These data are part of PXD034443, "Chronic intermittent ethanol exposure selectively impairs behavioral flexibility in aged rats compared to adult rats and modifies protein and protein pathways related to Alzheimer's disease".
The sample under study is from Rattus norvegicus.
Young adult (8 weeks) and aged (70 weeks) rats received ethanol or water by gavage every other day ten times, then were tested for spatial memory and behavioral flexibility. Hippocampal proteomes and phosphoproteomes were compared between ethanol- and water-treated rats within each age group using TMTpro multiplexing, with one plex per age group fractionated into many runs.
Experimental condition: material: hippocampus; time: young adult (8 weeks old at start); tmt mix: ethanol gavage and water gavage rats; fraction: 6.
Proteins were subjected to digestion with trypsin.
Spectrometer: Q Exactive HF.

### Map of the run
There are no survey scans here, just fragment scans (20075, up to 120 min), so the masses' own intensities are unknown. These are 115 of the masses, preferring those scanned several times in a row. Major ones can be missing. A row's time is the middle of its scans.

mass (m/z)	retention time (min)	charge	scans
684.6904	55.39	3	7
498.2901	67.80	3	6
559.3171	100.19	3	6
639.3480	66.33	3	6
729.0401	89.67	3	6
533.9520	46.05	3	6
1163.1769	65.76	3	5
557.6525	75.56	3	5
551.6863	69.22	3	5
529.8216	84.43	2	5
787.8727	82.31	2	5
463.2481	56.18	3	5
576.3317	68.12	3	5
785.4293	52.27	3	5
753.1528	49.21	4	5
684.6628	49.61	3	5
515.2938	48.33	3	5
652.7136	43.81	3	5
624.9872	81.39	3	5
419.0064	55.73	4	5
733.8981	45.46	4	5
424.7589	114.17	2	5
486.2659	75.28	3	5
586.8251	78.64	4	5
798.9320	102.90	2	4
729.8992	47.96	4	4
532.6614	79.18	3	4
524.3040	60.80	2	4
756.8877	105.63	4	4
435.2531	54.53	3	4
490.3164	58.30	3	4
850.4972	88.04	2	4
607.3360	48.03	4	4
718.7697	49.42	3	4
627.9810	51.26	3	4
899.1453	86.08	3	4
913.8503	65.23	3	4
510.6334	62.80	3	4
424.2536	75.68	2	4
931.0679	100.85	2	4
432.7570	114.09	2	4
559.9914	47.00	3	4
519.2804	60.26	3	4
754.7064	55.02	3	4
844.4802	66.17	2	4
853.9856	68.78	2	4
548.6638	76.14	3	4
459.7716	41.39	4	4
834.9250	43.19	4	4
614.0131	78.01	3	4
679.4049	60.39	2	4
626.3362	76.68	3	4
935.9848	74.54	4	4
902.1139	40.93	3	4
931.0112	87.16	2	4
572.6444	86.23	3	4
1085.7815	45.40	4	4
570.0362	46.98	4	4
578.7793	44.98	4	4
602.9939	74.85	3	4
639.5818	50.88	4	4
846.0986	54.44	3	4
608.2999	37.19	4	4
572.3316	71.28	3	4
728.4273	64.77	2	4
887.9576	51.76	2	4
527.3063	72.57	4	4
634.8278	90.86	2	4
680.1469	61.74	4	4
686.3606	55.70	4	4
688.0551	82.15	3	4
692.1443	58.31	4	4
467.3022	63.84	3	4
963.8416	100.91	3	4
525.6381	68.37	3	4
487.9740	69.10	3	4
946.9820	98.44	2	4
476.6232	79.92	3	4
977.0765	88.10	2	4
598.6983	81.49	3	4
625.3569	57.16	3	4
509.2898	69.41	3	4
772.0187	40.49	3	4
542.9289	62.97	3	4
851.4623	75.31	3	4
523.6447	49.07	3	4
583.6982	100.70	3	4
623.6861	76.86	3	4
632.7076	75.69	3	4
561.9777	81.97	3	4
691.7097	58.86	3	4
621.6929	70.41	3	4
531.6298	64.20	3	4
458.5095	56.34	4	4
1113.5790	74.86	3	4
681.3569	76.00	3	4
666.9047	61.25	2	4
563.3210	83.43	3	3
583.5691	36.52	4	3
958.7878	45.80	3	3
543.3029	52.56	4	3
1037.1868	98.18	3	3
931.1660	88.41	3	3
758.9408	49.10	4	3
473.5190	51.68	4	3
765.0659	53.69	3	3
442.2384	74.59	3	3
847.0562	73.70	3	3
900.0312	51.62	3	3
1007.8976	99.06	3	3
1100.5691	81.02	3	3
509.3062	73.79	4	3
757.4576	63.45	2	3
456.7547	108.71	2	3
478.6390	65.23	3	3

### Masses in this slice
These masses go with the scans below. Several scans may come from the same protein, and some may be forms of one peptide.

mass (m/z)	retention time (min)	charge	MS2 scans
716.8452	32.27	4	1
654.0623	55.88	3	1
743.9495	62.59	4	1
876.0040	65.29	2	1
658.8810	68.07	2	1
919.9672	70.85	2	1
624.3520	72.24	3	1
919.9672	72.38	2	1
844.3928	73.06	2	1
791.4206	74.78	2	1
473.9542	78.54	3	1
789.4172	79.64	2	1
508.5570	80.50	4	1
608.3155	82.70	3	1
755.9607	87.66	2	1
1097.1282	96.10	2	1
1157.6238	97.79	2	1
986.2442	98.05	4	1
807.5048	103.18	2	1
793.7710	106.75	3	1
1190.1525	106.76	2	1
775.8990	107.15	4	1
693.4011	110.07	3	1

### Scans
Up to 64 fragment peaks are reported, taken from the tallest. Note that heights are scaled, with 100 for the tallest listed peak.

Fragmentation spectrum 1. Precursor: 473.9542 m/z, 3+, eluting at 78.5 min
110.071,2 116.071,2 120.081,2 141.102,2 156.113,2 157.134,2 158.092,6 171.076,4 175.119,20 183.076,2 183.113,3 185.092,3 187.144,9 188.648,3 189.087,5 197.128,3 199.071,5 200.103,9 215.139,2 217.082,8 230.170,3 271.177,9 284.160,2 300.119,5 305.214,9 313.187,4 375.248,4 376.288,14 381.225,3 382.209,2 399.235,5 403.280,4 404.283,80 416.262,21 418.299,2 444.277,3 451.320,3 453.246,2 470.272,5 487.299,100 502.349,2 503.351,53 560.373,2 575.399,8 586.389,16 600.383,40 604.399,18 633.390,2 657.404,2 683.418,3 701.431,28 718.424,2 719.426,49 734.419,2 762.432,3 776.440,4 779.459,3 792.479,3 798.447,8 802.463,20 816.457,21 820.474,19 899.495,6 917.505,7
Ion assignments:
- y4+, 487.30
- b1+, 404.28
- b2+, 503.35
- b4+, 719.43
- y5+, 600.38
- y6+, 701.43
- y3+, 416.26
- y7+, 816.46
- y1+, 175.12
- b5-H2O+, 802.46
- b5+, 820.47
- b3+, 604.40
- b3-H2O+, 586.39
- a1+, 376.29
- intact tag, 305.21
- y2-NH3+, 271.18
- int TL-CO, 187.14
- int AQ, 200.10
- y7-H2O+, 798.45
- int TD, 217.08
- y8+, 917.51
- y8-H2O+, 899.50
- y1-NH3+, 158.09
- int TD-CO, 189.09
- y3-NH3+, 399.24
- int TD-H2O, 199.07
- y4-NH3+, 470.27
- int LAQ, 313.19
- y6-H2O+, 683.42
- a5+, 792.48
- int TL-H2O, 197.13
- int TL, 215.14
First choice: [+304.2071]-VVTDTLAQIR
How sure: very high, 99%
Could also be: nothing close
Protein: SRC kinase signaling inhibitor 1 (Srcin1, Q9QXY2)

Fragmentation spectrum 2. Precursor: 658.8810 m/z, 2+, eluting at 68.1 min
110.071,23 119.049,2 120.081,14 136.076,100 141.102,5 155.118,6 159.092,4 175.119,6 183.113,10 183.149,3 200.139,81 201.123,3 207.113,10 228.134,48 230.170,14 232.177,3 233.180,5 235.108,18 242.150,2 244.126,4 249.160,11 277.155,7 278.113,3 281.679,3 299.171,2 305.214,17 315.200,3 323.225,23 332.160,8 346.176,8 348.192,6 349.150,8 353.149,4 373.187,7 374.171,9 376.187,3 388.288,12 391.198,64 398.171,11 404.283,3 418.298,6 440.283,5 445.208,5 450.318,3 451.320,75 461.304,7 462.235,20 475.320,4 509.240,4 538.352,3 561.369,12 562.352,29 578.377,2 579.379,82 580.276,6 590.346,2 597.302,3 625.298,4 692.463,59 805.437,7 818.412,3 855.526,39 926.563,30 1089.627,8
Ion assignments:
- immonium Y, 136.08
- y2+, 579.38
- a2+, 200.14
- y1+, 451.32
- b3+, 391.20
- y3+, 692.46
- b2+, 228.13
- y4+, 855.53
- y5+, 926.56
- y2-NH3+, 562.35
- b4+, 462.24
- int YA, 235.11
- intact tag, 305.21
- y2-H2O+, 561.37
- int LY-CO, 249.16
- int YAY, 398.17
- int YA-CO, 207.11
- b3-NH3+, 374.17
- y6+, 1089.63
- int LY, 277.16
- b3-H2O+, 373.19
- int LYA, 348.19
- b4-NH3+, 445.21
- b5+, 625.30
- a5+, 597.30
- int IQ, 242.15
First choice: NLYAYIQK[+304.2071]
How sure: very high, 99%
Could also be: nothing close
Protein: protein-tyrosine-phosphatase (Ptprd, A0A8I6AEM0)

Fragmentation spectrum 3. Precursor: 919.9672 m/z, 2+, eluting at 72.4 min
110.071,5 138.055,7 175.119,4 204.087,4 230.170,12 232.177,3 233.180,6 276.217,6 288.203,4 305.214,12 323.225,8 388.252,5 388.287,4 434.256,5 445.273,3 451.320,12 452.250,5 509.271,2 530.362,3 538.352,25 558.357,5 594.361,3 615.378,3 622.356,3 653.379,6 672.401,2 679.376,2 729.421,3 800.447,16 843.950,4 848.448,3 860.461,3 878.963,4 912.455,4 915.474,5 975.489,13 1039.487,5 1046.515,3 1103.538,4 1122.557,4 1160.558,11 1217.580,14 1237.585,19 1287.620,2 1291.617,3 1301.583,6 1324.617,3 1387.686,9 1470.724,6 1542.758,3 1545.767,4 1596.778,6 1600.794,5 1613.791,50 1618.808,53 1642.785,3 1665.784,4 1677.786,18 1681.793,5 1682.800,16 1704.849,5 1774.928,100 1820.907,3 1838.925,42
Ion assignments:
- p+, 1838.93
- y2+, 538.35
- b10-CH4SO+, 1237.59
- y4+, 800.45
- y9+, 1217.58
- b8-CH4SO+, 975.49
- y1+, 451.32
- intact tag, 305.21
- y8+, 1160.56
- y11+, 1387.69
- y3+, 653.38
- b10+, 1301.58
- y5+, 915.47
- b3-CH4SO+, 558.36
- b1+, 452.25
- b8+, 1039.49
- y7+, 1103.54
- b9-CH4SO+, 1122.56
- b3+, 622.36
- b7-CH4SO+, 860.46
- b11-CH4SO+, 1324.62
- b2-CH4SO+, 445.27
- b4-CH4SO+, 615.38
- b6-CH4SO+, 729.42
- a3+, 594.36
- y6+, 1046.52
- b2+, 509.27
- b5-CH4SO+, 672.40
- b4+, 679.38
First choice: [+304.2071]-M[+15.9949]GLGGGMDFDSK[+304.2071]
How sure: very high, 99%
Could also be: nothing close
Protein: NAD-dependent protein deacetylase sirtuin-2 (Sirt2, Q5RJQ4)

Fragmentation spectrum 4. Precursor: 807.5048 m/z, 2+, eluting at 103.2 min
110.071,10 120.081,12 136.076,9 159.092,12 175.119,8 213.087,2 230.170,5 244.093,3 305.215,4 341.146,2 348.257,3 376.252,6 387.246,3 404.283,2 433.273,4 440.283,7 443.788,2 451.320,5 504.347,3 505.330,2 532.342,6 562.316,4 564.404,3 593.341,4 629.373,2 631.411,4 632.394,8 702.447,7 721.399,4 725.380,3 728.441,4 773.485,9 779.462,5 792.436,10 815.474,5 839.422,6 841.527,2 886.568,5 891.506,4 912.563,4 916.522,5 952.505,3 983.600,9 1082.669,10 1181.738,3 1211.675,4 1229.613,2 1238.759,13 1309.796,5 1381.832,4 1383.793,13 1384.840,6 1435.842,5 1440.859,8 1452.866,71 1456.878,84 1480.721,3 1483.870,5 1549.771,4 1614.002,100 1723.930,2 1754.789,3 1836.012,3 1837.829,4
Ion assignments:
- p+, 1614.00
- y12+, 1238.76
- y10+, 1082.67
- y9+, 983.60
- b6+, 773.49
- y1+, 175.12
- b5+, 702.45
- b1+, 376.25
- b3+, 532.34
- b7+, 886.57
- intact tag, 305.22
- b4+, 631.41
- b2+, 433.27
- y8+, 912.56
- y6+, 728.44
- a1+, 348.26
- y11+, 1181.74
- a3+, 504.35
- y7+, 841.53
First choice: [+304.2071]-AGVVAALLNVNLR
How sure: very high, 99%
Could also be: nothing close
Protein: Long-chain fatty acid transport protein 1 (Slc27a1, P97849)

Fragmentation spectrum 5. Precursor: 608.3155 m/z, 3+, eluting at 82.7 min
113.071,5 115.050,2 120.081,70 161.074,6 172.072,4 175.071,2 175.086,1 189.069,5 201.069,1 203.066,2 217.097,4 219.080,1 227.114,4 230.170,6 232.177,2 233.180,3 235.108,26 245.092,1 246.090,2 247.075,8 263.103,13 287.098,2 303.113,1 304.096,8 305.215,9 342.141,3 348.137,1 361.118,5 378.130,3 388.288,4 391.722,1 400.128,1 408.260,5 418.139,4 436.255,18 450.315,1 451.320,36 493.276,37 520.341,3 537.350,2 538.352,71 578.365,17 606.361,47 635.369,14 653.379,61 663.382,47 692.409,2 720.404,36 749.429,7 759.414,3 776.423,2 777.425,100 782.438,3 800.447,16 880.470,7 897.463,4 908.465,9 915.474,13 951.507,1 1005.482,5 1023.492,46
Relative to scan 3, this peptide measures about 16.00 Da lighter. Recurring here: scan 3's y1+, y2+, y3+, y4+ and y5+. Shifted by that mass: scan 3's b1+ to 436.26, b2+ to 493.28, b3+ to 606.36, b4+ to 663.38, b8+ to 1023.49.
Ion assignments:
- b6+, 777.43
- y2+, 538.35
- immonium F, 120.08
- y3+, 653.38
- b4+, 663.38
- b3+, 606.36
- b8+, 1023.49
- b2+, 493.28
- y1+, 451.32
- b5+, 720.40
- int DF-CO, 235.11
- b1+, 436.26
- a3+, 578.37
- y4+, 800.45
- y3-H2O+, 635.37
- int DF, 263.10
- y5+, 915.47
- b7+, 908.47
- intact tag, 305.22
- int MD, 247.08
- int GMD, 304.10
- a6+, 749.43
- a7+, 880.47
- int GM-CO, 161.07
- b8-H2O+, 1005.48
- int GM, 189.07
- a1+, 408.26
- int GGMD, 361.12
- y5-H2O+, 897.46
- int GGG, 172.07
- int DFD, 378.13
- b6-H2O+, 759.41
- y4-H2O+, 782.44
- y2-H2O+, 520.34
- int GG, 115.05
- int DS-CO, 175.07
- int DS, 203.07
- int GGM, 246.09
- a5+, 692.41
- int GGGM, 303.11
- int MD-CO, 219.08
- y4-H2O++, 391.72
First choice: [+304.2071]-MGLGGGMDFDSK[+304.2071]
How sure: very high, 99%
Could also be: nothing close
Protein: NAD-dependent protein deacetylase sirtuin-2 (Sirt2, Q5RJQ4)

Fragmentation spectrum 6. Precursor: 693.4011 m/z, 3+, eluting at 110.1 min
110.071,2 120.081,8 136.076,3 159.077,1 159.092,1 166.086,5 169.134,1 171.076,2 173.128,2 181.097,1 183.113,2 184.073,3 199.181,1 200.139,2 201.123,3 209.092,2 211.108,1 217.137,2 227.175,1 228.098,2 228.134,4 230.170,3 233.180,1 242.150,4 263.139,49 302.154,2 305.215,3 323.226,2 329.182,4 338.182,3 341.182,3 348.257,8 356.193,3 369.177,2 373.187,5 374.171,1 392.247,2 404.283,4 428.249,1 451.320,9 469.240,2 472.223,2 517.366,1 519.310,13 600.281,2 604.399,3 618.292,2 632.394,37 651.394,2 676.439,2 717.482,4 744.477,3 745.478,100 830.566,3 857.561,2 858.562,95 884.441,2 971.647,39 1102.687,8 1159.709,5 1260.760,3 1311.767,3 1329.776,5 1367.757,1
Ion assignments:
- b4+, 745.48
- b5+, 858.56
- y2+, 263.14
- b6+, 971.65
- b3+, 632.39
- b2+, 519.31
- immonium F, 120.08
- b7+, 1102.69
- b8+, 1159.71
- y1+, 166.09
- y3-H2O+, 373.19
- b10-H2O+, 1329.78
- a4+, 717.48
- int LQ, 242.15
- int QV, 228.13
- int SLQ, 329.18
- b1+, 404.28
- int QVQ, 356.19
- a5+, 830.57
- intact tag, 305.22
- int SL, 201.12
- a3+, 604.40
- b9+, 1260.76
- int SL-H2O, 183.11
- int SL-CO, 173.13
- int IMG, 302.15
- int QV-CO, 200.14
- int SLQV, 428.25
- y3-NH3+, 374.17
- int LL-CO, 199.18
- int LL, 227.18
- int GT, 159.08
First choice: [+304.2071]-VDLLIIMGTSLQVQPF
How sure: very high, 99%
Could also be: nothing close
Protein: NAD-dependent protein deacetylase sirtuin-2 (Sirt2, Q5RJQ4)

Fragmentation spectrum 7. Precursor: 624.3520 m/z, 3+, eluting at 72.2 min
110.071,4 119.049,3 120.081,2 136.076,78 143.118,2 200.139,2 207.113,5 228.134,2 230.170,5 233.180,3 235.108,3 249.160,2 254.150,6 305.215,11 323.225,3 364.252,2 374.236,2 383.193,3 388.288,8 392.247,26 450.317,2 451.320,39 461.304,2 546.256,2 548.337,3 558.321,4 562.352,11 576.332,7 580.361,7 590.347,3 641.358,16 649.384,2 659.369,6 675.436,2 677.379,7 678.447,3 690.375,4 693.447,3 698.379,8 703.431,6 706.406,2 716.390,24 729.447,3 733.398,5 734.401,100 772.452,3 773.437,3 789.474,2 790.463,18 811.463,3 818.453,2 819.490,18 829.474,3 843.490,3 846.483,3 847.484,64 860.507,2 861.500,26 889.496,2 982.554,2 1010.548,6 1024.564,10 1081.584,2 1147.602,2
Ion assignments:
- b5+, 734.40
- immonium Y, 136.08
- b6+, 847.48
- y1+, 451.32
- y5+, 861.50
- b1+, 392.25
- b5-H2O+, 716.39
- a6+, 819.49
- y4+, 790.46
- intact tag, 305.22
- y2-H2O+, 562.35
- y6+, 1024.56
- b4+, 677.38
- b3+, 576.33
- y2+, 580.36
- b4-H2O+, 659.37
- b7+, 1010.55
- int YA-CO, 207.11
- b3-H2O+, 558.32
- y5-H2O+, 843.49
- b6-H2O+, 829.47
- y4-H2O+, 772.45
- y3+, 693.45
- int YA, 235.11
- a3+, 548.34
- y4-NH3+, 773.44
- b8+, 1081.58
- a5+, 706.41
- a2+, 461.30
- y3-H2O+, 675.44
- a1+, 364.25
- a7+, 982.55
- a4+, 649.38
First choice: [+304.2071]-SPSTGLYAN[-17.0265]LEK[+304.2071]
How sure: high, 90%
Could also be: nothing close
Protein: NAD-dependent protein deacetylase sirtuin-2 (Sirt2, Q5RJQ4)

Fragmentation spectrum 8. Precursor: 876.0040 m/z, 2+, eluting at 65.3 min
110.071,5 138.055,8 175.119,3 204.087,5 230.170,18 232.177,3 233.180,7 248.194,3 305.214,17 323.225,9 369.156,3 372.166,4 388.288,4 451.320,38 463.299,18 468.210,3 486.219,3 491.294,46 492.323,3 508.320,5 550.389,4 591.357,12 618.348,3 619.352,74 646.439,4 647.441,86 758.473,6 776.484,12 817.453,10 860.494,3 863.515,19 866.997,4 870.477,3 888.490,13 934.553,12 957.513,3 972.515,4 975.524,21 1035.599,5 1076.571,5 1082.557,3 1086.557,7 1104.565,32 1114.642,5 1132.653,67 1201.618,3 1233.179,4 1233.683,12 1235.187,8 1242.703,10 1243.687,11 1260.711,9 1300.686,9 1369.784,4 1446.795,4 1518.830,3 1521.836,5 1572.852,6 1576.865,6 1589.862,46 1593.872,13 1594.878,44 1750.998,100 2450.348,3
Ion assignments:
- p+, 1751.00
- y3+, 647.44
- b2+, 619.35
- y8+, 1132.65
- b1+, 491.29
- y1+, 451.32
- b7+, 1104.57
- b6+, 975.52
- y5+, 863.52
- a1+, 463.30
- intact tag, 305.21
- b5+, 888.49
- y6+, 934.55
- a2+, 591.36
- y4+, 776.48
- y9-NH3+, 1243.69
- y9-H2O+, 1242.70
- b4+, 817.45
- y9+, 1260.71
- b9+, 1300.69
- b7-H2O+, 1086.56
- y4-H2O+, 758.47
- a7+, 1076.57
- y8-H2O+, 1114.64
- y7+, 1035.60
- p-H2O++, 867.00
- y2+, 550.39
- int PTASE, 486.22
- a5+, 860.49
- b8+, 1201.62
- b6-H2O+, 957.51
- b5-H2O+, 870.48
First choice: [+304.2071]-WQPTASEPVK[+304.2071]
How sure: very high, 99%
Could also be: nothing close
Protein: Cytokine-like nuclear factor N-PAC (Glyr1, Q5RKH0)

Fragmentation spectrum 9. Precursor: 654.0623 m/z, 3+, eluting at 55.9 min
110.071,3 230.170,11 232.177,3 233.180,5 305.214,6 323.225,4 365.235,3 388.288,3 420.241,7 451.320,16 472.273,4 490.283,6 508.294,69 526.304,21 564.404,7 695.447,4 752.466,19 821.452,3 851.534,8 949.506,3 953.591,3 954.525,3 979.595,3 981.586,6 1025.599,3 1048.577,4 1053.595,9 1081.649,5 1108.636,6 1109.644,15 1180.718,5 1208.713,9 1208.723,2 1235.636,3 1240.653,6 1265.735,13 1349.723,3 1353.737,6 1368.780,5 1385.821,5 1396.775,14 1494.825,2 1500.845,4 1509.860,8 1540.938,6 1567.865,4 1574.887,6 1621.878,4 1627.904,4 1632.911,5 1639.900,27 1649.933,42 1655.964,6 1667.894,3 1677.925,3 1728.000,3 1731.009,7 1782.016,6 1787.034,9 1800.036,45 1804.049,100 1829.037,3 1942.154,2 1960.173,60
Ion assignments:
- p+, 1960.17
- y4+, 752.47
- y1+, 451.32
- b4+, 1109.64
- b7+, 1396.78
- b6+, 1265.74
- b5+, 1208.71
- b8+, 1509.86
- y5+, 851.53
- y2+, 564.40
- b1+, 420.24
- y7+, 1108.64
- b3+, 981.59
- y8+, 1540.94
- intact tag, 305.21
- a7+, 1368.78
- a4+, 1081.65
- a5+, 1180.72
- y3+, 695.45
- y6+, 979.60
- a3+, 953.59
First choice: [+304.2071]-DK[+304.2071]EQVGMIK[+304.2071]
How sure: very high, 99%
Could also be: nothing close
Protein: non-specific serine/threonine protein kinase (Ttbk1, A0A8I5ZQS3)

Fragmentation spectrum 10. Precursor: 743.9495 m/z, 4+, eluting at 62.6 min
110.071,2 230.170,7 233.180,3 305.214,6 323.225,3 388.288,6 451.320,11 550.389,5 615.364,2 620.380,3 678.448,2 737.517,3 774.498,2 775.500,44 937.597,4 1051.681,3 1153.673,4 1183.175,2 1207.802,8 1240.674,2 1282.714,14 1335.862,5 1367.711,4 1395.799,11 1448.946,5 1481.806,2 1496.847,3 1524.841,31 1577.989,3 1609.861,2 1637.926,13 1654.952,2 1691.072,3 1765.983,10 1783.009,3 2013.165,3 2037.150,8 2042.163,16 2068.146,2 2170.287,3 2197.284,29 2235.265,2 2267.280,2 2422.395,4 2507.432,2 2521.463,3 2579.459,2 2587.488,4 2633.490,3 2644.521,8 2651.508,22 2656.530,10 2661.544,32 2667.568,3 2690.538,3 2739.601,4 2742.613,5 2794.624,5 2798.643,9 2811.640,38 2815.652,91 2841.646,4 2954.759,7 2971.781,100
Ion assignments:
- y4+, 775.50
- b8+, 1524.84
- b6+, 1282.71
- b9+, 1637.93
- b7+, 1395.80
- y1+, 451.32
- b10+, 1765.98
- y5+, 1207.80
- intact tag, 305.21
- y7+, 1448.95
- y2+, 550.39
- y6+, 1335.86
- b5+, 1153.67
- b3+, 937.60
- b1+, 737.52
- y8+, 1577.99
- y9+, 1691.07
- a8+, 1496.85
- y3+, 678.45
First choice: [+304.2071]-K[+304.2071]AESEELEIQK[+304.2071]PQVK[+304.2071]
How sure: very high, 99%
Could also be: nothing close
Protein: SRC kinase signaling inhibitor 1 (Srcin1, Q9QXY2)

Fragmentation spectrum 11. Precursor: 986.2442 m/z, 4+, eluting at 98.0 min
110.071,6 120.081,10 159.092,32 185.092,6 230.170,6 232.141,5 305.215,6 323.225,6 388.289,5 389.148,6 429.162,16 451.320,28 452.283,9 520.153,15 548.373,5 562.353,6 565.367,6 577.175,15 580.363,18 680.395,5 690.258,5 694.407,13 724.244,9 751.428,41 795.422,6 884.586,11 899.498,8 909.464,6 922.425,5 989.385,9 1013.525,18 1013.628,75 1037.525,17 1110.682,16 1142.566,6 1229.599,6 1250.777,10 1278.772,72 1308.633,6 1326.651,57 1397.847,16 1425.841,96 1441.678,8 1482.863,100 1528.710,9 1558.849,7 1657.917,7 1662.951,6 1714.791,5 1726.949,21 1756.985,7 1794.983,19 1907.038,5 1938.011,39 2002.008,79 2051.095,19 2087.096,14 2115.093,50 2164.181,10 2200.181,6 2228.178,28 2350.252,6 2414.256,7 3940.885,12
Ion assignments:
- b8+, 1482.86
- b7+, 1425.84
- b12+, 2002.01
- b3+, 1013.63
- b6+, 1278.77
- y9+, 1326.65
- b13+, 2115.09
- y4+, 751.43
- b12-CH4SO+, 1938.01
- immonium W, 159.09
- y1+, 451.32
- b14+, 2228.18
- b10+, 1726.95
- b13-CH4SO+, 2051.10
- y6+, 1013.53
- y2+, 580.36
- b4+, 1110.68
- int DPSE, 429.16
- a7+, 1397.85
- int PM[+15.9949]C[+57.0215]D, 520.15
- a13+, 2087.10
- y3+, 694.41
- b2+, 884.59
- a6+, 1250.78
- immonium F, 120.08
- b14-CH4SO+, 2164.18
- y11+, 1528.71
- b1+, 452.28
- y10+, 1441.68
- b15+, 2414.26
- intact tag, 305.22
- y7+, 1142.57
- y8+, 1229.60
- y9-H2O+, 1308.63
- a14+, 2200.18
- b15-CH4SO+, 2350.25
- int PS, 185.09
- b10-CH4SO+, 1662.95
- y2-H2O+, 562.35
- int C[+57.0215]DL, 389.15
- y12+, 1714.79
First choice: [+304.2071]-FK[+304.2071]EPPAFGPM[+15.9949]C[+57.0215]DLLWSDPSEDFGNEK[+304.2071]
How sure: very high, 99%
Could also be: nothing close
Protein: Serine/threonine-protein phosphatase 2B catalytic subunit beta isoform (Ppp3cb, P20651)

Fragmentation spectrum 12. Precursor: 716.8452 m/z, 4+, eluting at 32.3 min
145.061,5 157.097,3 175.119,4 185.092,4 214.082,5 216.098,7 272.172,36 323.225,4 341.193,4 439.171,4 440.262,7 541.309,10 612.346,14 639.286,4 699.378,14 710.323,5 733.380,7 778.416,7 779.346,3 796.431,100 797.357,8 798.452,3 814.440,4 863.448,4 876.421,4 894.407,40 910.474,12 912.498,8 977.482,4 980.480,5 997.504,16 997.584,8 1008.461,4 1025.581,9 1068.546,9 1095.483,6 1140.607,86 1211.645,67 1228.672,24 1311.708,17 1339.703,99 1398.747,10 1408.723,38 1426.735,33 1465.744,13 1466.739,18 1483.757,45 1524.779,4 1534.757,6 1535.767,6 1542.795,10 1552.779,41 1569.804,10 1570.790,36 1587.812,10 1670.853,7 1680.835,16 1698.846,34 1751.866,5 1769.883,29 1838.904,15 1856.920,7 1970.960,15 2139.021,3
Ion assignments:
- y8-H3PO4+, 796.43
- b9+, 1339.70
- b7+, 1140.61
- b8+, 1211.65
- b11+, 1483.76
- b12-H2O+, 1552.78
- y8+, 894.41
- b10-H2O+, 1408.72
- y2+, 272.17
- b12+, 1570.79
- b13+, 1698.85
- b10+, 1426.74
- b14+, 1769.88
- b11-NH3+, 1466.74
- a9+, 1311.71
- y10-H3PO4+, 997.50
- b13-H2O+, 1680.84
- b15-H2O+, 1838.90
- b16+, 1970.96
- y7-H3PO4+, 699.38
- y6-H3PO4+, 612.35
- b11-H2O+, 1465.74
- y9-H3PO4+, 910.47
- y5-H3PO4+, 541.31
- a12+, 1542.80
- a10+, 1398.75
- b6+, 1025.58
- y11-H3PO4+, 1068.55
- b5+, 912.50
- y7+, 797.36
- a6+, 997.58
- b11-H2O++, 733.38
- a13+, 1670.85
- int QS, 216.10
- y4-H3PO4+, 440.26
- b15+, 1856.92
- y10+, 1095.48
- y6+, 710.32
- b14-H2O+, 1751.87
- int SG, 145.06
- y3-H3PO4+, 341.19
- int PS, 185.09
- y1+, 175.12
- y5+, 639.29
- y3+, 439.17
- b4+, 798.45
- y7-H2O+, 779.35
- int PS-CO, 157.10
First choice: [+304.2071]-REHANIDAQSGSQASNPSATVS[+79.9663]PR
How sure: very high, 99%
Could also be: nothing close
Protein: NAD-dependent protein deacetylase sirtuin-2 (Sirt2, Q5RJQ4)

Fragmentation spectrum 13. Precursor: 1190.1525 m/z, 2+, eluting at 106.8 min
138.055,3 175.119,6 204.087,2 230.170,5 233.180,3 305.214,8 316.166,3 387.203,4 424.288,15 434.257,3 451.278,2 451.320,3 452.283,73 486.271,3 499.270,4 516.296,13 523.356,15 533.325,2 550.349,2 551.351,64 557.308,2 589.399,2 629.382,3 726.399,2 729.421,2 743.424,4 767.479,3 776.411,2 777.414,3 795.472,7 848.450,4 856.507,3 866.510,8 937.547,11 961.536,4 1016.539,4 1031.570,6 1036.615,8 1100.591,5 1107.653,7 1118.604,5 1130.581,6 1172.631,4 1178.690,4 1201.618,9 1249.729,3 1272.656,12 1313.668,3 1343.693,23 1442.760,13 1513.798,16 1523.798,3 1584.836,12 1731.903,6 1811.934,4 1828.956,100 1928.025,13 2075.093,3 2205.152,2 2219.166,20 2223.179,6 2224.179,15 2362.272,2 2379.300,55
Ion assignments:
- y17+, 1828.96
- b1+, 452.28
- b2+, 551.35
- p+, 2379.30
- y12+, 1343.69
- y14+, 1513.80
- a1+, 424.29
- a2+, 523.36
- y4+, 516.30
- y18+, 1928.03
- y13+, 1442.76
- y11+, 1272.66
- y15+, 1584.84
- b6+, 937.55
- y10+, 1201.62
- b5+, 866.51
- b7+, 1036.62
- intact tag, 305.21
- b4+, 795.47
- b8+, 1107.65
- y16+, 1731.90
- y1+, 175.12
- y9+, 1130.58
- y4-NH3+, 499.27
- y17-NH3+, 1811.93
- int PFAA, 387.20
- b9+, 1178.69
- y8+, 1016.54
- y6+, 743.42
- a4+, 767.48
- b12+, 1523.80
- y5+, 629.38
- int PFA, 316.17
- b10+, 1249.73
- int PFAAV, 486.27
- y7+, 856.51
- int PFAAVA, 557.31
- y6-NH3+, 726.40
First choice: [+304.2071]-FVPFAAVAAANC[+57.0215]INIPLMR
How sure: very high, 99%
Could also be: nothing close
Protein: Sidoreflexin (Sfxn1, A0A8I6AC07) (or a close relative)

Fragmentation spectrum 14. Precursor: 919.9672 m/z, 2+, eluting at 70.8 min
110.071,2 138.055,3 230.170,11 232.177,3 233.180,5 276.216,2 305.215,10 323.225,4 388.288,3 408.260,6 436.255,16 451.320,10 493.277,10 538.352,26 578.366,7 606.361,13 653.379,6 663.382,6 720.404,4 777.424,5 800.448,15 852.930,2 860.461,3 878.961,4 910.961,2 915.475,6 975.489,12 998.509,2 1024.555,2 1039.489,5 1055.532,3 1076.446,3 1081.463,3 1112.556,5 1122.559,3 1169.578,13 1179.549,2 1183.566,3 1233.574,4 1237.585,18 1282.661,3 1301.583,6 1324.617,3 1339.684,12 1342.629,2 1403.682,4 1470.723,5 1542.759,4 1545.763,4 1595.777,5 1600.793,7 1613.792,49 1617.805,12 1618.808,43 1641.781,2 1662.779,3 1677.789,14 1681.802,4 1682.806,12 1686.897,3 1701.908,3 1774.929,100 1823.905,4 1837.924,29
The same precursor as scan 3, but 2 min earlier. A modification may sit on another residue here, which would move the fragments between the two sites. The peaks in common include that scan's b8+, b10+, y1+, y2+, y3+, y4+ and y5+.
Ion assignments:
- y2+, 538.35
- b10-CH4SO+, 1237.59
- b1+, 436.26
- y4+, 800.45
- y9-CH4SO+, 1169.58
- b3+, 606.36
- b8-CH4SO+, 975.49
- y11-CH4SO+, 1339.68
- b2+, 493.28
- intact tag, 305.22
- y1+, 451.32
- a3+, 578.37
- b4+, 663.38
- y3+, 653.38
- y5+, 915.48
- a1+, 408.26
- b10+, 1301.58
- y8-CH4SO+, 1112.56
- b6+, 777.42
- b8+, 1039.49
- b5+, 720.40
- y9+, 1233.57
- y11+, 1403.68
- b9-CH4SO+, 1122.56
- y7-CH4SO+, 1055.53
- b11-CH4SO+, 1324.62
- y10-CH4SO+, 1282.66
- b7-CH4SO+, 860.46
- p-H2O++, 910.96
- y6-CH4SO+, 998.51
First choice: [+304.2071]-MGLGGGM[+15.9949]DFDSK[+304.2071]
How sure: very high, 99%
Could also be: nothing close
Protein: NAD-dependent protein deacetylase sirtuin-2 (Sirt2, Q5RJQ4)

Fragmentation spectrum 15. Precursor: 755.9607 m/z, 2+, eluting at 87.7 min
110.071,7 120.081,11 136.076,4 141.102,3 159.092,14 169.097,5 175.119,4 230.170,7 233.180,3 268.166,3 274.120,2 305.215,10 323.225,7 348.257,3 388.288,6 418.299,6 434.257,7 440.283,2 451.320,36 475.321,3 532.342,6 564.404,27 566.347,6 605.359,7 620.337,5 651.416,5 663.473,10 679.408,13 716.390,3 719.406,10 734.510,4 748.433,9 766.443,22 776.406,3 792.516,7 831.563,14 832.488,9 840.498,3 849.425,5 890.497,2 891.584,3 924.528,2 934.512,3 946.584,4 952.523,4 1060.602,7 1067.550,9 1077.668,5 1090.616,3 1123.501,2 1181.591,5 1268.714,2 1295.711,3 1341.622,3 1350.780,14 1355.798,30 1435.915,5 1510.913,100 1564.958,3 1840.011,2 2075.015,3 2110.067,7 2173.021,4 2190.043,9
Ion assignments:
- p+, 1510.91
- y1+, 451.32
- immonium W, 159.09
- b3+, 719.41
- intact tag, 305.22
- b4+, 832.49
- b1+, 434.26
- y4+, 792.52
- b6+, 1060.60
- y2+, 566.35
- b2+, 620.34
- y6+, 1077.67
- y5+, 891.58
First choice: [+304.2071]-EWVIIDK[+304.2071]
How sure: high, 90%
Could also be: [+304.2071]-EWVLLDK[+304.2071] (very low, 10%)
The sequence fits with Ile and with Leu.
Protein: non-specific serine/threonine protein kinase (Ttbk1, A0A8I5ZQS3)

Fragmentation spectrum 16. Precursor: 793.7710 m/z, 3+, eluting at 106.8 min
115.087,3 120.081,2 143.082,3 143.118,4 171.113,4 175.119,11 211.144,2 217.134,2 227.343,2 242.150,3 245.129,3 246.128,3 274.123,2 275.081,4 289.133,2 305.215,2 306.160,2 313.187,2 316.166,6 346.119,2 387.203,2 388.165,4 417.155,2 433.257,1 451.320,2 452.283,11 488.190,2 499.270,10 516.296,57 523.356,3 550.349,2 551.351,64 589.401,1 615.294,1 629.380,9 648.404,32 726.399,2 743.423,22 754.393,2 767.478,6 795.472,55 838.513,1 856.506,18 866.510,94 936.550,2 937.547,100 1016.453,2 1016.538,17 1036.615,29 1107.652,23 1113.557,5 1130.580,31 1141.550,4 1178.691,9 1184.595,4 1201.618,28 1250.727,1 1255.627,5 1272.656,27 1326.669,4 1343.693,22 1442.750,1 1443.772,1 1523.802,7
Same neutral mass as scan 13, at another charge and at about the same time. Shared peaks include scan 13's y6+, y7+, y8+, y9+, y10+, y11+, y12+ and y13+.
Ion assignments:
- b6+, 937.55
- b5+, 866.51
- b2+, 551.35
- y4+, 516.30
- b4+, 795.47
- b3+, 648.40
- y9+, 1130.58
- b7+, 1036.62
- y10+, 1201.62
- y11+, 1272.66
- b8+, 1107.65
- y12+, 1343.69
- y6+, 743.42
- y7+, 856.51
- y8+, 1016.54
- b1+, 452.28
- y1+, 175.12
- y4-NH3+, 499.27
- y5+, 629.38
- b9+, 1178.69
- b12+, 1523.80
- int PFA, 316.17
- a4+, 767.48
- y9-NH3+, 1113.56
- y11-NH3+, 1255.63
- y12-NH3+, 1326.67
- int AV, 171.11
- y10-NH3+, 1184.60
- int NC[+57.0215]I, 388.17
- int NC[+57.0215], 275.08
- int AV-CO, 143.12
- int AA-CO, 115.09
- int C[+57.0215]I-CO, 246.13
- int AAV, 242.15
- a2+, 523.36
- int AA, 143.08
- int PF, 245.13
- int IP, 211.14
- y2-NH3+, 289.13
- int PFAA, 387.20
- int ANC[+57.0215], 346.12
- y6-NH3+, 726.40
- int PF-CO, 217.13
- y2+, 306.16
- int AANC[+57.0215], 417.16
- immonium F, 120.08
- int AAVA, 313.19
- intact tag, 305.22
- int C[+57.0215]I, 274.12
- y13+, 1442.75
- a5+, 838.51
First choice: [+304.2071]-FVPFAAVAAANC[+57.0215]INIPLMR
How sure: very high, 99%
Could also be: nothing close
Protein: Sidoreflexin (Sfxn1, A0A8I6AC07) (or a close relative)

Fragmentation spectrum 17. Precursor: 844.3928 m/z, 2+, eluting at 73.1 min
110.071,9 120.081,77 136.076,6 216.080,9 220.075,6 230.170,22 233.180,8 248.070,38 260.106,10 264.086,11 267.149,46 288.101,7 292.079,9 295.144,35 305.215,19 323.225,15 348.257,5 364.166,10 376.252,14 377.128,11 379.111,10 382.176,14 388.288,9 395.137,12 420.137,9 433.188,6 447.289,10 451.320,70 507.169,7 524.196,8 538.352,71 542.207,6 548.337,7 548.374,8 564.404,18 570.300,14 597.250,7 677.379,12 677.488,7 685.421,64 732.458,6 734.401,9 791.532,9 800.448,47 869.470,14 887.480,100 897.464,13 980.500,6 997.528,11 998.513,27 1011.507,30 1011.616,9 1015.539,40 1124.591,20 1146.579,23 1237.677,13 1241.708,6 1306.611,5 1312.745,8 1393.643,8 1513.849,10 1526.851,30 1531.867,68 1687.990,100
Ion assignments:
- y5+, 887.48
- immonium F, 120.08
- y2+, 538.35
- y1+, 451.32
- y3+, 685.42
- y4+, 800.45
- a2+, 267.15
- y6+, 1015.54
- int SC[+57.0215], 248.07
- b2+, 295.14
- y6-NH3+, 998.51
- y7+, 1146.58
- intact tag, 305.22
- y5-H2O+, 869.47
- b3+, 382.18
- int FSC[+57.0215], 395.14
- int C[+57.0215]M-CO, 264.09
- int FSC[+57.0215]-H2O, 377.13
- y6-H2O+, 997.53
- int SC[+57.0215]M, 379.11
- b3-H2O+, 364.17
- int MQ, 260.11
- int C[+57.0215]M, 292.08
- int C[+57.0215]MQ, 420.14
- b4-H2O+, 524.20
- y9+, 1393.64
- int SC[+57.0215]MQ, 507.17
- int SC[+57.0215]-CO, 220.08
- b4+, 542.21
- y8+, 1306.61
First choice: FFSC[+57.0215]MQSDFSK[+304.2071]
How sure: very high, 99%
Could also be: nothing close
Protein: NAD-dependent protein deacetylase sirtuin-2 (Sirt2, Q5RJQ4)

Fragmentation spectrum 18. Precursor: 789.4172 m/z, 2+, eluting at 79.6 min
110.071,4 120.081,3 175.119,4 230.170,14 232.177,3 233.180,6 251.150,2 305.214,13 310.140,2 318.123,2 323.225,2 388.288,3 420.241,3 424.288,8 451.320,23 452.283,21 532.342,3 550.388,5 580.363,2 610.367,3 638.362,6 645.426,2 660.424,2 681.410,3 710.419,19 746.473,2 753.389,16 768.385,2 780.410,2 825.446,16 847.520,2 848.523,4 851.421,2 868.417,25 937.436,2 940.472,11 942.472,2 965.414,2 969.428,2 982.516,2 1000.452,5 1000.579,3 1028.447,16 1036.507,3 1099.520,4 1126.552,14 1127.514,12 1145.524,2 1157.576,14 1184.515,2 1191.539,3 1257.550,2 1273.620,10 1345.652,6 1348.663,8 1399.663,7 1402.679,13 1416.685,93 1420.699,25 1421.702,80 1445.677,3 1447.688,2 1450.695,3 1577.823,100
Ion assignments:
- p+, 1577.82
- b4+, 868.42
- y1+, 451.32
- b1+, 452.28
- y3+, 710.42
- b3+, 753.39
- b5+, 1028.45
- y4+, 825.45
- y6+, 1126.55
- intact tag, 305.21
- b6+, 1127.51
- y5+, 940.47
- a1+, 424.29
- b2+, 638.36
- y2+, 550.39
- a5+, 1000.45
- a6+, 1099.52
- immonium F, 120.08
- a2+, 610.37
- p-H2O++, 780.41
First choice: [+304.2071]-FWDDC[+57.0215]VK[+304.2071]
How sure: very high, 99%
Could also be: nothing close
Protein: Long-chain fatty acid transport protein 1 (Slc27a1, P97849)

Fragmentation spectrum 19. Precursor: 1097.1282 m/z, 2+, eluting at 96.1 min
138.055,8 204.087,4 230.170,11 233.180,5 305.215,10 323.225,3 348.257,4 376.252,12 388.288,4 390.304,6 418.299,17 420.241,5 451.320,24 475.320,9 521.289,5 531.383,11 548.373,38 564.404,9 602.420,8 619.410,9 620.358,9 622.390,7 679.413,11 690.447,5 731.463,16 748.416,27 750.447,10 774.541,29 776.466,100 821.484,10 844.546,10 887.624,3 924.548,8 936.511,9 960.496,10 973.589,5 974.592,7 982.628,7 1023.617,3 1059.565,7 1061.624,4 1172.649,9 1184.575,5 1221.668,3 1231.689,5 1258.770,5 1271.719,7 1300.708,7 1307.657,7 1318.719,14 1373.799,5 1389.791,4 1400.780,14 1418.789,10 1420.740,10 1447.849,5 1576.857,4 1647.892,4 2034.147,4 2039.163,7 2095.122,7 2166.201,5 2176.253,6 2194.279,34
Ion assignments:
- y4+, 776.47
- y1+, 451.32
- b1+, 418.30
- b4+, 731.46
- b11+, 1318.72
- y3+, 679.41
- b2+, 531.38
- intact tag, 305.22
- b5+, 844.55
- b3+, 602.42
- b11-H2O+, 1300.71
- a1+, 390.30
- b10+, 1231.69
- b6+, 973.59
First choice: [+304.2071]-IIAELESGGGSVPPMK[+304.2071]
How sure: high, 90%
Could also be: [+304.2071]-IIAELESGGGSVPMPK[+304.2071] (very low, 5%)
These differ by one swap of neighbours.
Protein: SRC kinase signaling inhibitor 1 (Srcin1, Q9QXY2)

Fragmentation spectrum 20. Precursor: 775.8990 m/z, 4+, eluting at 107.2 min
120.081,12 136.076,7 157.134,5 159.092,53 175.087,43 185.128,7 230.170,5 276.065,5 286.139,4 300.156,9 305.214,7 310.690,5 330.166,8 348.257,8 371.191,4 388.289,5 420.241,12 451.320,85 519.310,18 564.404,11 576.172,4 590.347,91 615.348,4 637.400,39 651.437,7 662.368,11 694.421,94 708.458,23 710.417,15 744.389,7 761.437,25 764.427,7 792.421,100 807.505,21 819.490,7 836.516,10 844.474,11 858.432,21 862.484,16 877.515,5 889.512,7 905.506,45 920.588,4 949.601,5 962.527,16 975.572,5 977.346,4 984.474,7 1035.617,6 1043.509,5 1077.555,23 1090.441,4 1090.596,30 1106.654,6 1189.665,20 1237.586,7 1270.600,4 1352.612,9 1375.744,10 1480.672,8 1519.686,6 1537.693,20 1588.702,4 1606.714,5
Ion assignments:
- b4+, 792.42
- y3+, 694.42
- b3+, 590.35
- y1+, 451.32
- immonium W, 159.09
- b5+, 905.51
- y2+, 637.40
- b7+, 1077.56
- y4+, 807.51
- b11+, 1537.69
- b2+, 519.31
- b6+, 962.53
- b1+, 420.24
- int LAD, 300.16
- b9+, 1352.61
- b10+, 1480.67
- intact tag, 305.21
- a4+, 764.43
- b8+, 1237.59
- int LA, 185.13
- b11-H2O+, 1519.69
- y6+, 1035.62
- y7+, 1106.65
- a5+, 877.52
- int LA-CO, 157.13
- int DC[+57.0215], 276.07
- y2-NH3++, 310.69
- int ALAD, 371.19
- int LGD, 286.14
- y5+, 920.59
First choice: [+304.2071]-DVAW[+15.9949]LGDC[+57.0215]DQGC[+57.0215]LALADLLGWK[+304.2071]
How sure: high, 90%
Could also be: nothing close
Protein: NAD-dependent protein deacetylase sirtuin-2 (Sirt2, Q5RJQ4)

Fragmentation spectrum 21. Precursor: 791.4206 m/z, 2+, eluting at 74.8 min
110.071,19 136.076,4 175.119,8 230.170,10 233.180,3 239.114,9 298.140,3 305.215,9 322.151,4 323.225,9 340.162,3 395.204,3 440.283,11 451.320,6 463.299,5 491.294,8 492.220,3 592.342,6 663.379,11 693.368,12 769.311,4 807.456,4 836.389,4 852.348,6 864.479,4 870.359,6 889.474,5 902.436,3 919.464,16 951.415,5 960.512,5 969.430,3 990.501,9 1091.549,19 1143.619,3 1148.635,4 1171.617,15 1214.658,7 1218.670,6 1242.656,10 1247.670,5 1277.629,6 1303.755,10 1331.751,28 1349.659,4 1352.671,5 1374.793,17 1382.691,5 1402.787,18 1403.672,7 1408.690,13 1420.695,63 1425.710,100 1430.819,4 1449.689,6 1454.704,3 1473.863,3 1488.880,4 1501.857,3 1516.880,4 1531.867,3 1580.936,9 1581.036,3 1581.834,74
Ion assignments:
- p+, 1581.83
- y10+, 1091.55
- y8+, 919.46
- y6+, 693.37
- b3+, 663.38
- y9+, 990.50
- intact tag, 305.22
- y1+, 175.12
- b1+, 491.29
- b2+, 592.34
- a1+, 463.30
- b6+, 960.51
- b5+, 889.47
- immonium Y, 136.08
- y8-NH3+, 902.44
- y3+, 395.20
- y4-NH3+, 492.22
First choice: [+304.2071]-WTAPEALNYGR
How sure: very high, 99%
Could also be: nothing close
Protein: Tyrosine-protein kinase Fer (Fer, P09760)

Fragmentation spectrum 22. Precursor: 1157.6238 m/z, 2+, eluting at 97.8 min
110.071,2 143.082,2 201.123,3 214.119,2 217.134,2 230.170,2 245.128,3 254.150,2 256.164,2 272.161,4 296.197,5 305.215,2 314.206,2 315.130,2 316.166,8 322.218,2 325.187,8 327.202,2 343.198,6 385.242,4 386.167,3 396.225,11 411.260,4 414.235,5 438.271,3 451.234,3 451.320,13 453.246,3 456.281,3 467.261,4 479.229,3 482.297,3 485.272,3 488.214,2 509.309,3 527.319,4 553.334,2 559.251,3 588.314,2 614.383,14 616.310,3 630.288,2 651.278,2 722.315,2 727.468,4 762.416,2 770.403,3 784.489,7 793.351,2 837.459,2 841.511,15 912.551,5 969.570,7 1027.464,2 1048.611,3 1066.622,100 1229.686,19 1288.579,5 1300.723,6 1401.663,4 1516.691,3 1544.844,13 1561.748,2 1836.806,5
Ion assignments:
- y8+, 1066.62
- y9+, 1229.69
- y5+, 841.51
- y2+, 614.38
- y1+, 451.32
- y12+, 1544.84
- int PFA, 316.17
- y7+, 969.57
- y4+, 784.49
- int SLAA, 343.20
- y10+, 1300.72
- b3-H2O+, 296.20
- y6+, 912.55
- int SLA, 272.16
- y3+, 727.47
- b6+, 527.32
- b4+, 385.24
- b5+, 456.28
- b6-H2O+, 509.31
- int PF, 245.13
- int PFAY, 479.23
- int PGAGGL, 453.25
- b5-H2O+, 438.27
- b2+, 201.12
- b9+, 770.40
- int AAA, 214.12
- int PF-CO, 217.13
- int LAA, 256.16
- int SLA-H2O, 254.15
- int AAGD, 315.13
- intact tag, 305.22
- int LAAA, 327.20
- b3+, 314.21
- int AA, 143.08
First choice: LSLAAAAGDPFAYPGAGGLYK[+304.2071]
How sure: very high, 99%
Could also be: nothing close
Protein: SRC kinase signaling inhibitor 1 (Srcin1, Q9QXY2)

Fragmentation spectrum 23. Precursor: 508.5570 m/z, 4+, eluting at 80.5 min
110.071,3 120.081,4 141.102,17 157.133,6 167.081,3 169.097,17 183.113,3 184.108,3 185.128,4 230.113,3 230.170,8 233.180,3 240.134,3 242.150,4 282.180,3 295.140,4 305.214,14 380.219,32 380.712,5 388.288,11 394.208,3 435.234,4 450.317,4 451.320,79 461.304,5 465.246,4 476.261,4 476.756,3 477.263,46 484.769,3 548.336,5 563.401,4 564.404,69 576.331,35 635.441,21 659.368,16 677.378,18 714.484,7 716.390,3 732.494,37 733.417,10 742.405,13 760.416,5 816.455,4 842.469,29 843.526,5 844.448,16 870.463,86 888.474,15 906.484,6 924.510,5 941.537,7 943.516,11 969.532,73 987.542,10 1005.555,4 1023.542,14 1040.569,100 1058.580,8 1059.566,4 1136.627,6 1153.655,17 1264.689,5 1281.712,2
Ion assignments: -
First choice: none found

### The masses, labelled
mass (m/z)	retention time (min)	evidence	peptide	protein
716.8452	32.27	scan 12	[+304.2071]-REHANIDAQSGSQASNPSATVS[+79.9663]PR	Sirt2
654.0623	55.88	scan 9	[+304.2071]-DK[+304.2071]EQVGMIK[+304.2071]	Ttbk1
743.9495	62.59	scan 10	[+304.2071]-K[+304.2071]AESEELEIQK[+304.2071]PQVK[+304.2071]	Srcin1
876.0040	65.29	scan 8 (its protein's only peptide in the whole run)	[+304.2071]-WQPTASEPVK[+304.2071]	Glyr1 (rests on one peptide)
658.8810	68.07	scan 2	NLYAYIQK[+304.2071]	Ptprd
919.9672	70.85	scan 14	[+304.2071]-MGLGGGM[+15.9949]DFDSK[+304.2071]	Sirt2
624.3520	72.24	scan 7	[+304.2071]-SPSTGLYAN[-17.0265]LEK[+304.2071]	Sirt2
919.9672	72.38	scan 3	[+304.2071]-M[+15.9949]GLGGGMDFDSK[+304.2071]	Sirt2
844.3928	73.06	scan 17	FFSC[+57.0215]MQSDFSK[+304.2071]	Sirt2
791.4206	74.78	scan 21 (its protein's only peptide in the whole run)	[+304.2071]-WTAPEALNYGR	Fer (rests on one peptide)
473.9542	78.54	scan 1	[+304.2071]-VVTDTLAQIR	Srcin1
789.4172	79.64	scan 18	[+304.2071]-FWDDC[+57.0215]VK[+304.2071]	Slc27a1
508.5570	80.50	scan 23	unassigned	-
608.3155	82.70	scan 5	[+304.2071]-MGLGGGMDFDSK[+304.2071]	Sirt2
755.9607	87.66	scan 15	[+304.2071]-EWVIIDK[+304.2071]	Ttbk1
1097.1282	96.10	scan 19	[+304.2071]-IIAELESGGGSVPPMK[+304.2071]	Srcin1
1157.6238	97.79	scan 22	LSLAAAAGDPFAYPGAGGLYK[+304.2071]	Srcin1
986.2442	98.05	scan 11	[+304.2071]-FK[+304.2071]EPPAFGPM[+15.9949]C[+57.0215]DLLWSDPSEDFGNEK[+304.2071]	Ppp3cb
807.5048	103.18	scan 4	[+304.2071]-AGVVAALLNVNLR	Slc27a1
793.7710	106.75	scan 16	[+304.2071]-FVPFAAVAAANC[+57.0215]INIPLMR	Sfxn1 (or a close relative)
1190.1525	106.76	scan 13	[+304.2071]-FVPFAAVAAANC[+57.0215]INIPLMR	Sfxn1 (or a close relative)
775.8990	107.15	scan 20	[+304.2071]-DVAW[+15.9949]LGDC[+57.0215]DQGC[+57.0215]LALADLLGWK[+304.2071]	Sirt2
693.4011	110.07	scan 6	[+304.2071]-VDLLIIMGTSLQVQPF	Sirt2

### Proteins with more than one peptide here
- Scans 1, 10, 19 and 22: 4 peptides of SRC kinase signaling inhibitor 1 (Srcin1, Q9QXY2). These scans cover residues 443-463, 851-860, 1074-1088 and 1119-1134 of its 1197 residues.
- Scans 3, 5, 6, 7, 12, 14, 17 and 20: 6 peptides of NAD-dependent protein deacetylase sirtuin-2 (Sirt2, Q5RJQ4). These scans cover residues 61-72, 206-232, 264-275, 280-301 and 309-332 of its 350 residues.
- Scans 4 and 18: 2 peptides of Long-chain fatty acid transport protein 1 (Slc27a1, P97849). These scans cover residues 151-163 and 322-328 of its 646 residues.
- Scans 9 and 15: 2 peptides of non-specific serine/threonine protein kinase (Ttbk1, A0A8I5ZQS3). These scans cover residues 244-252 and 543-549 of its 1400 residues.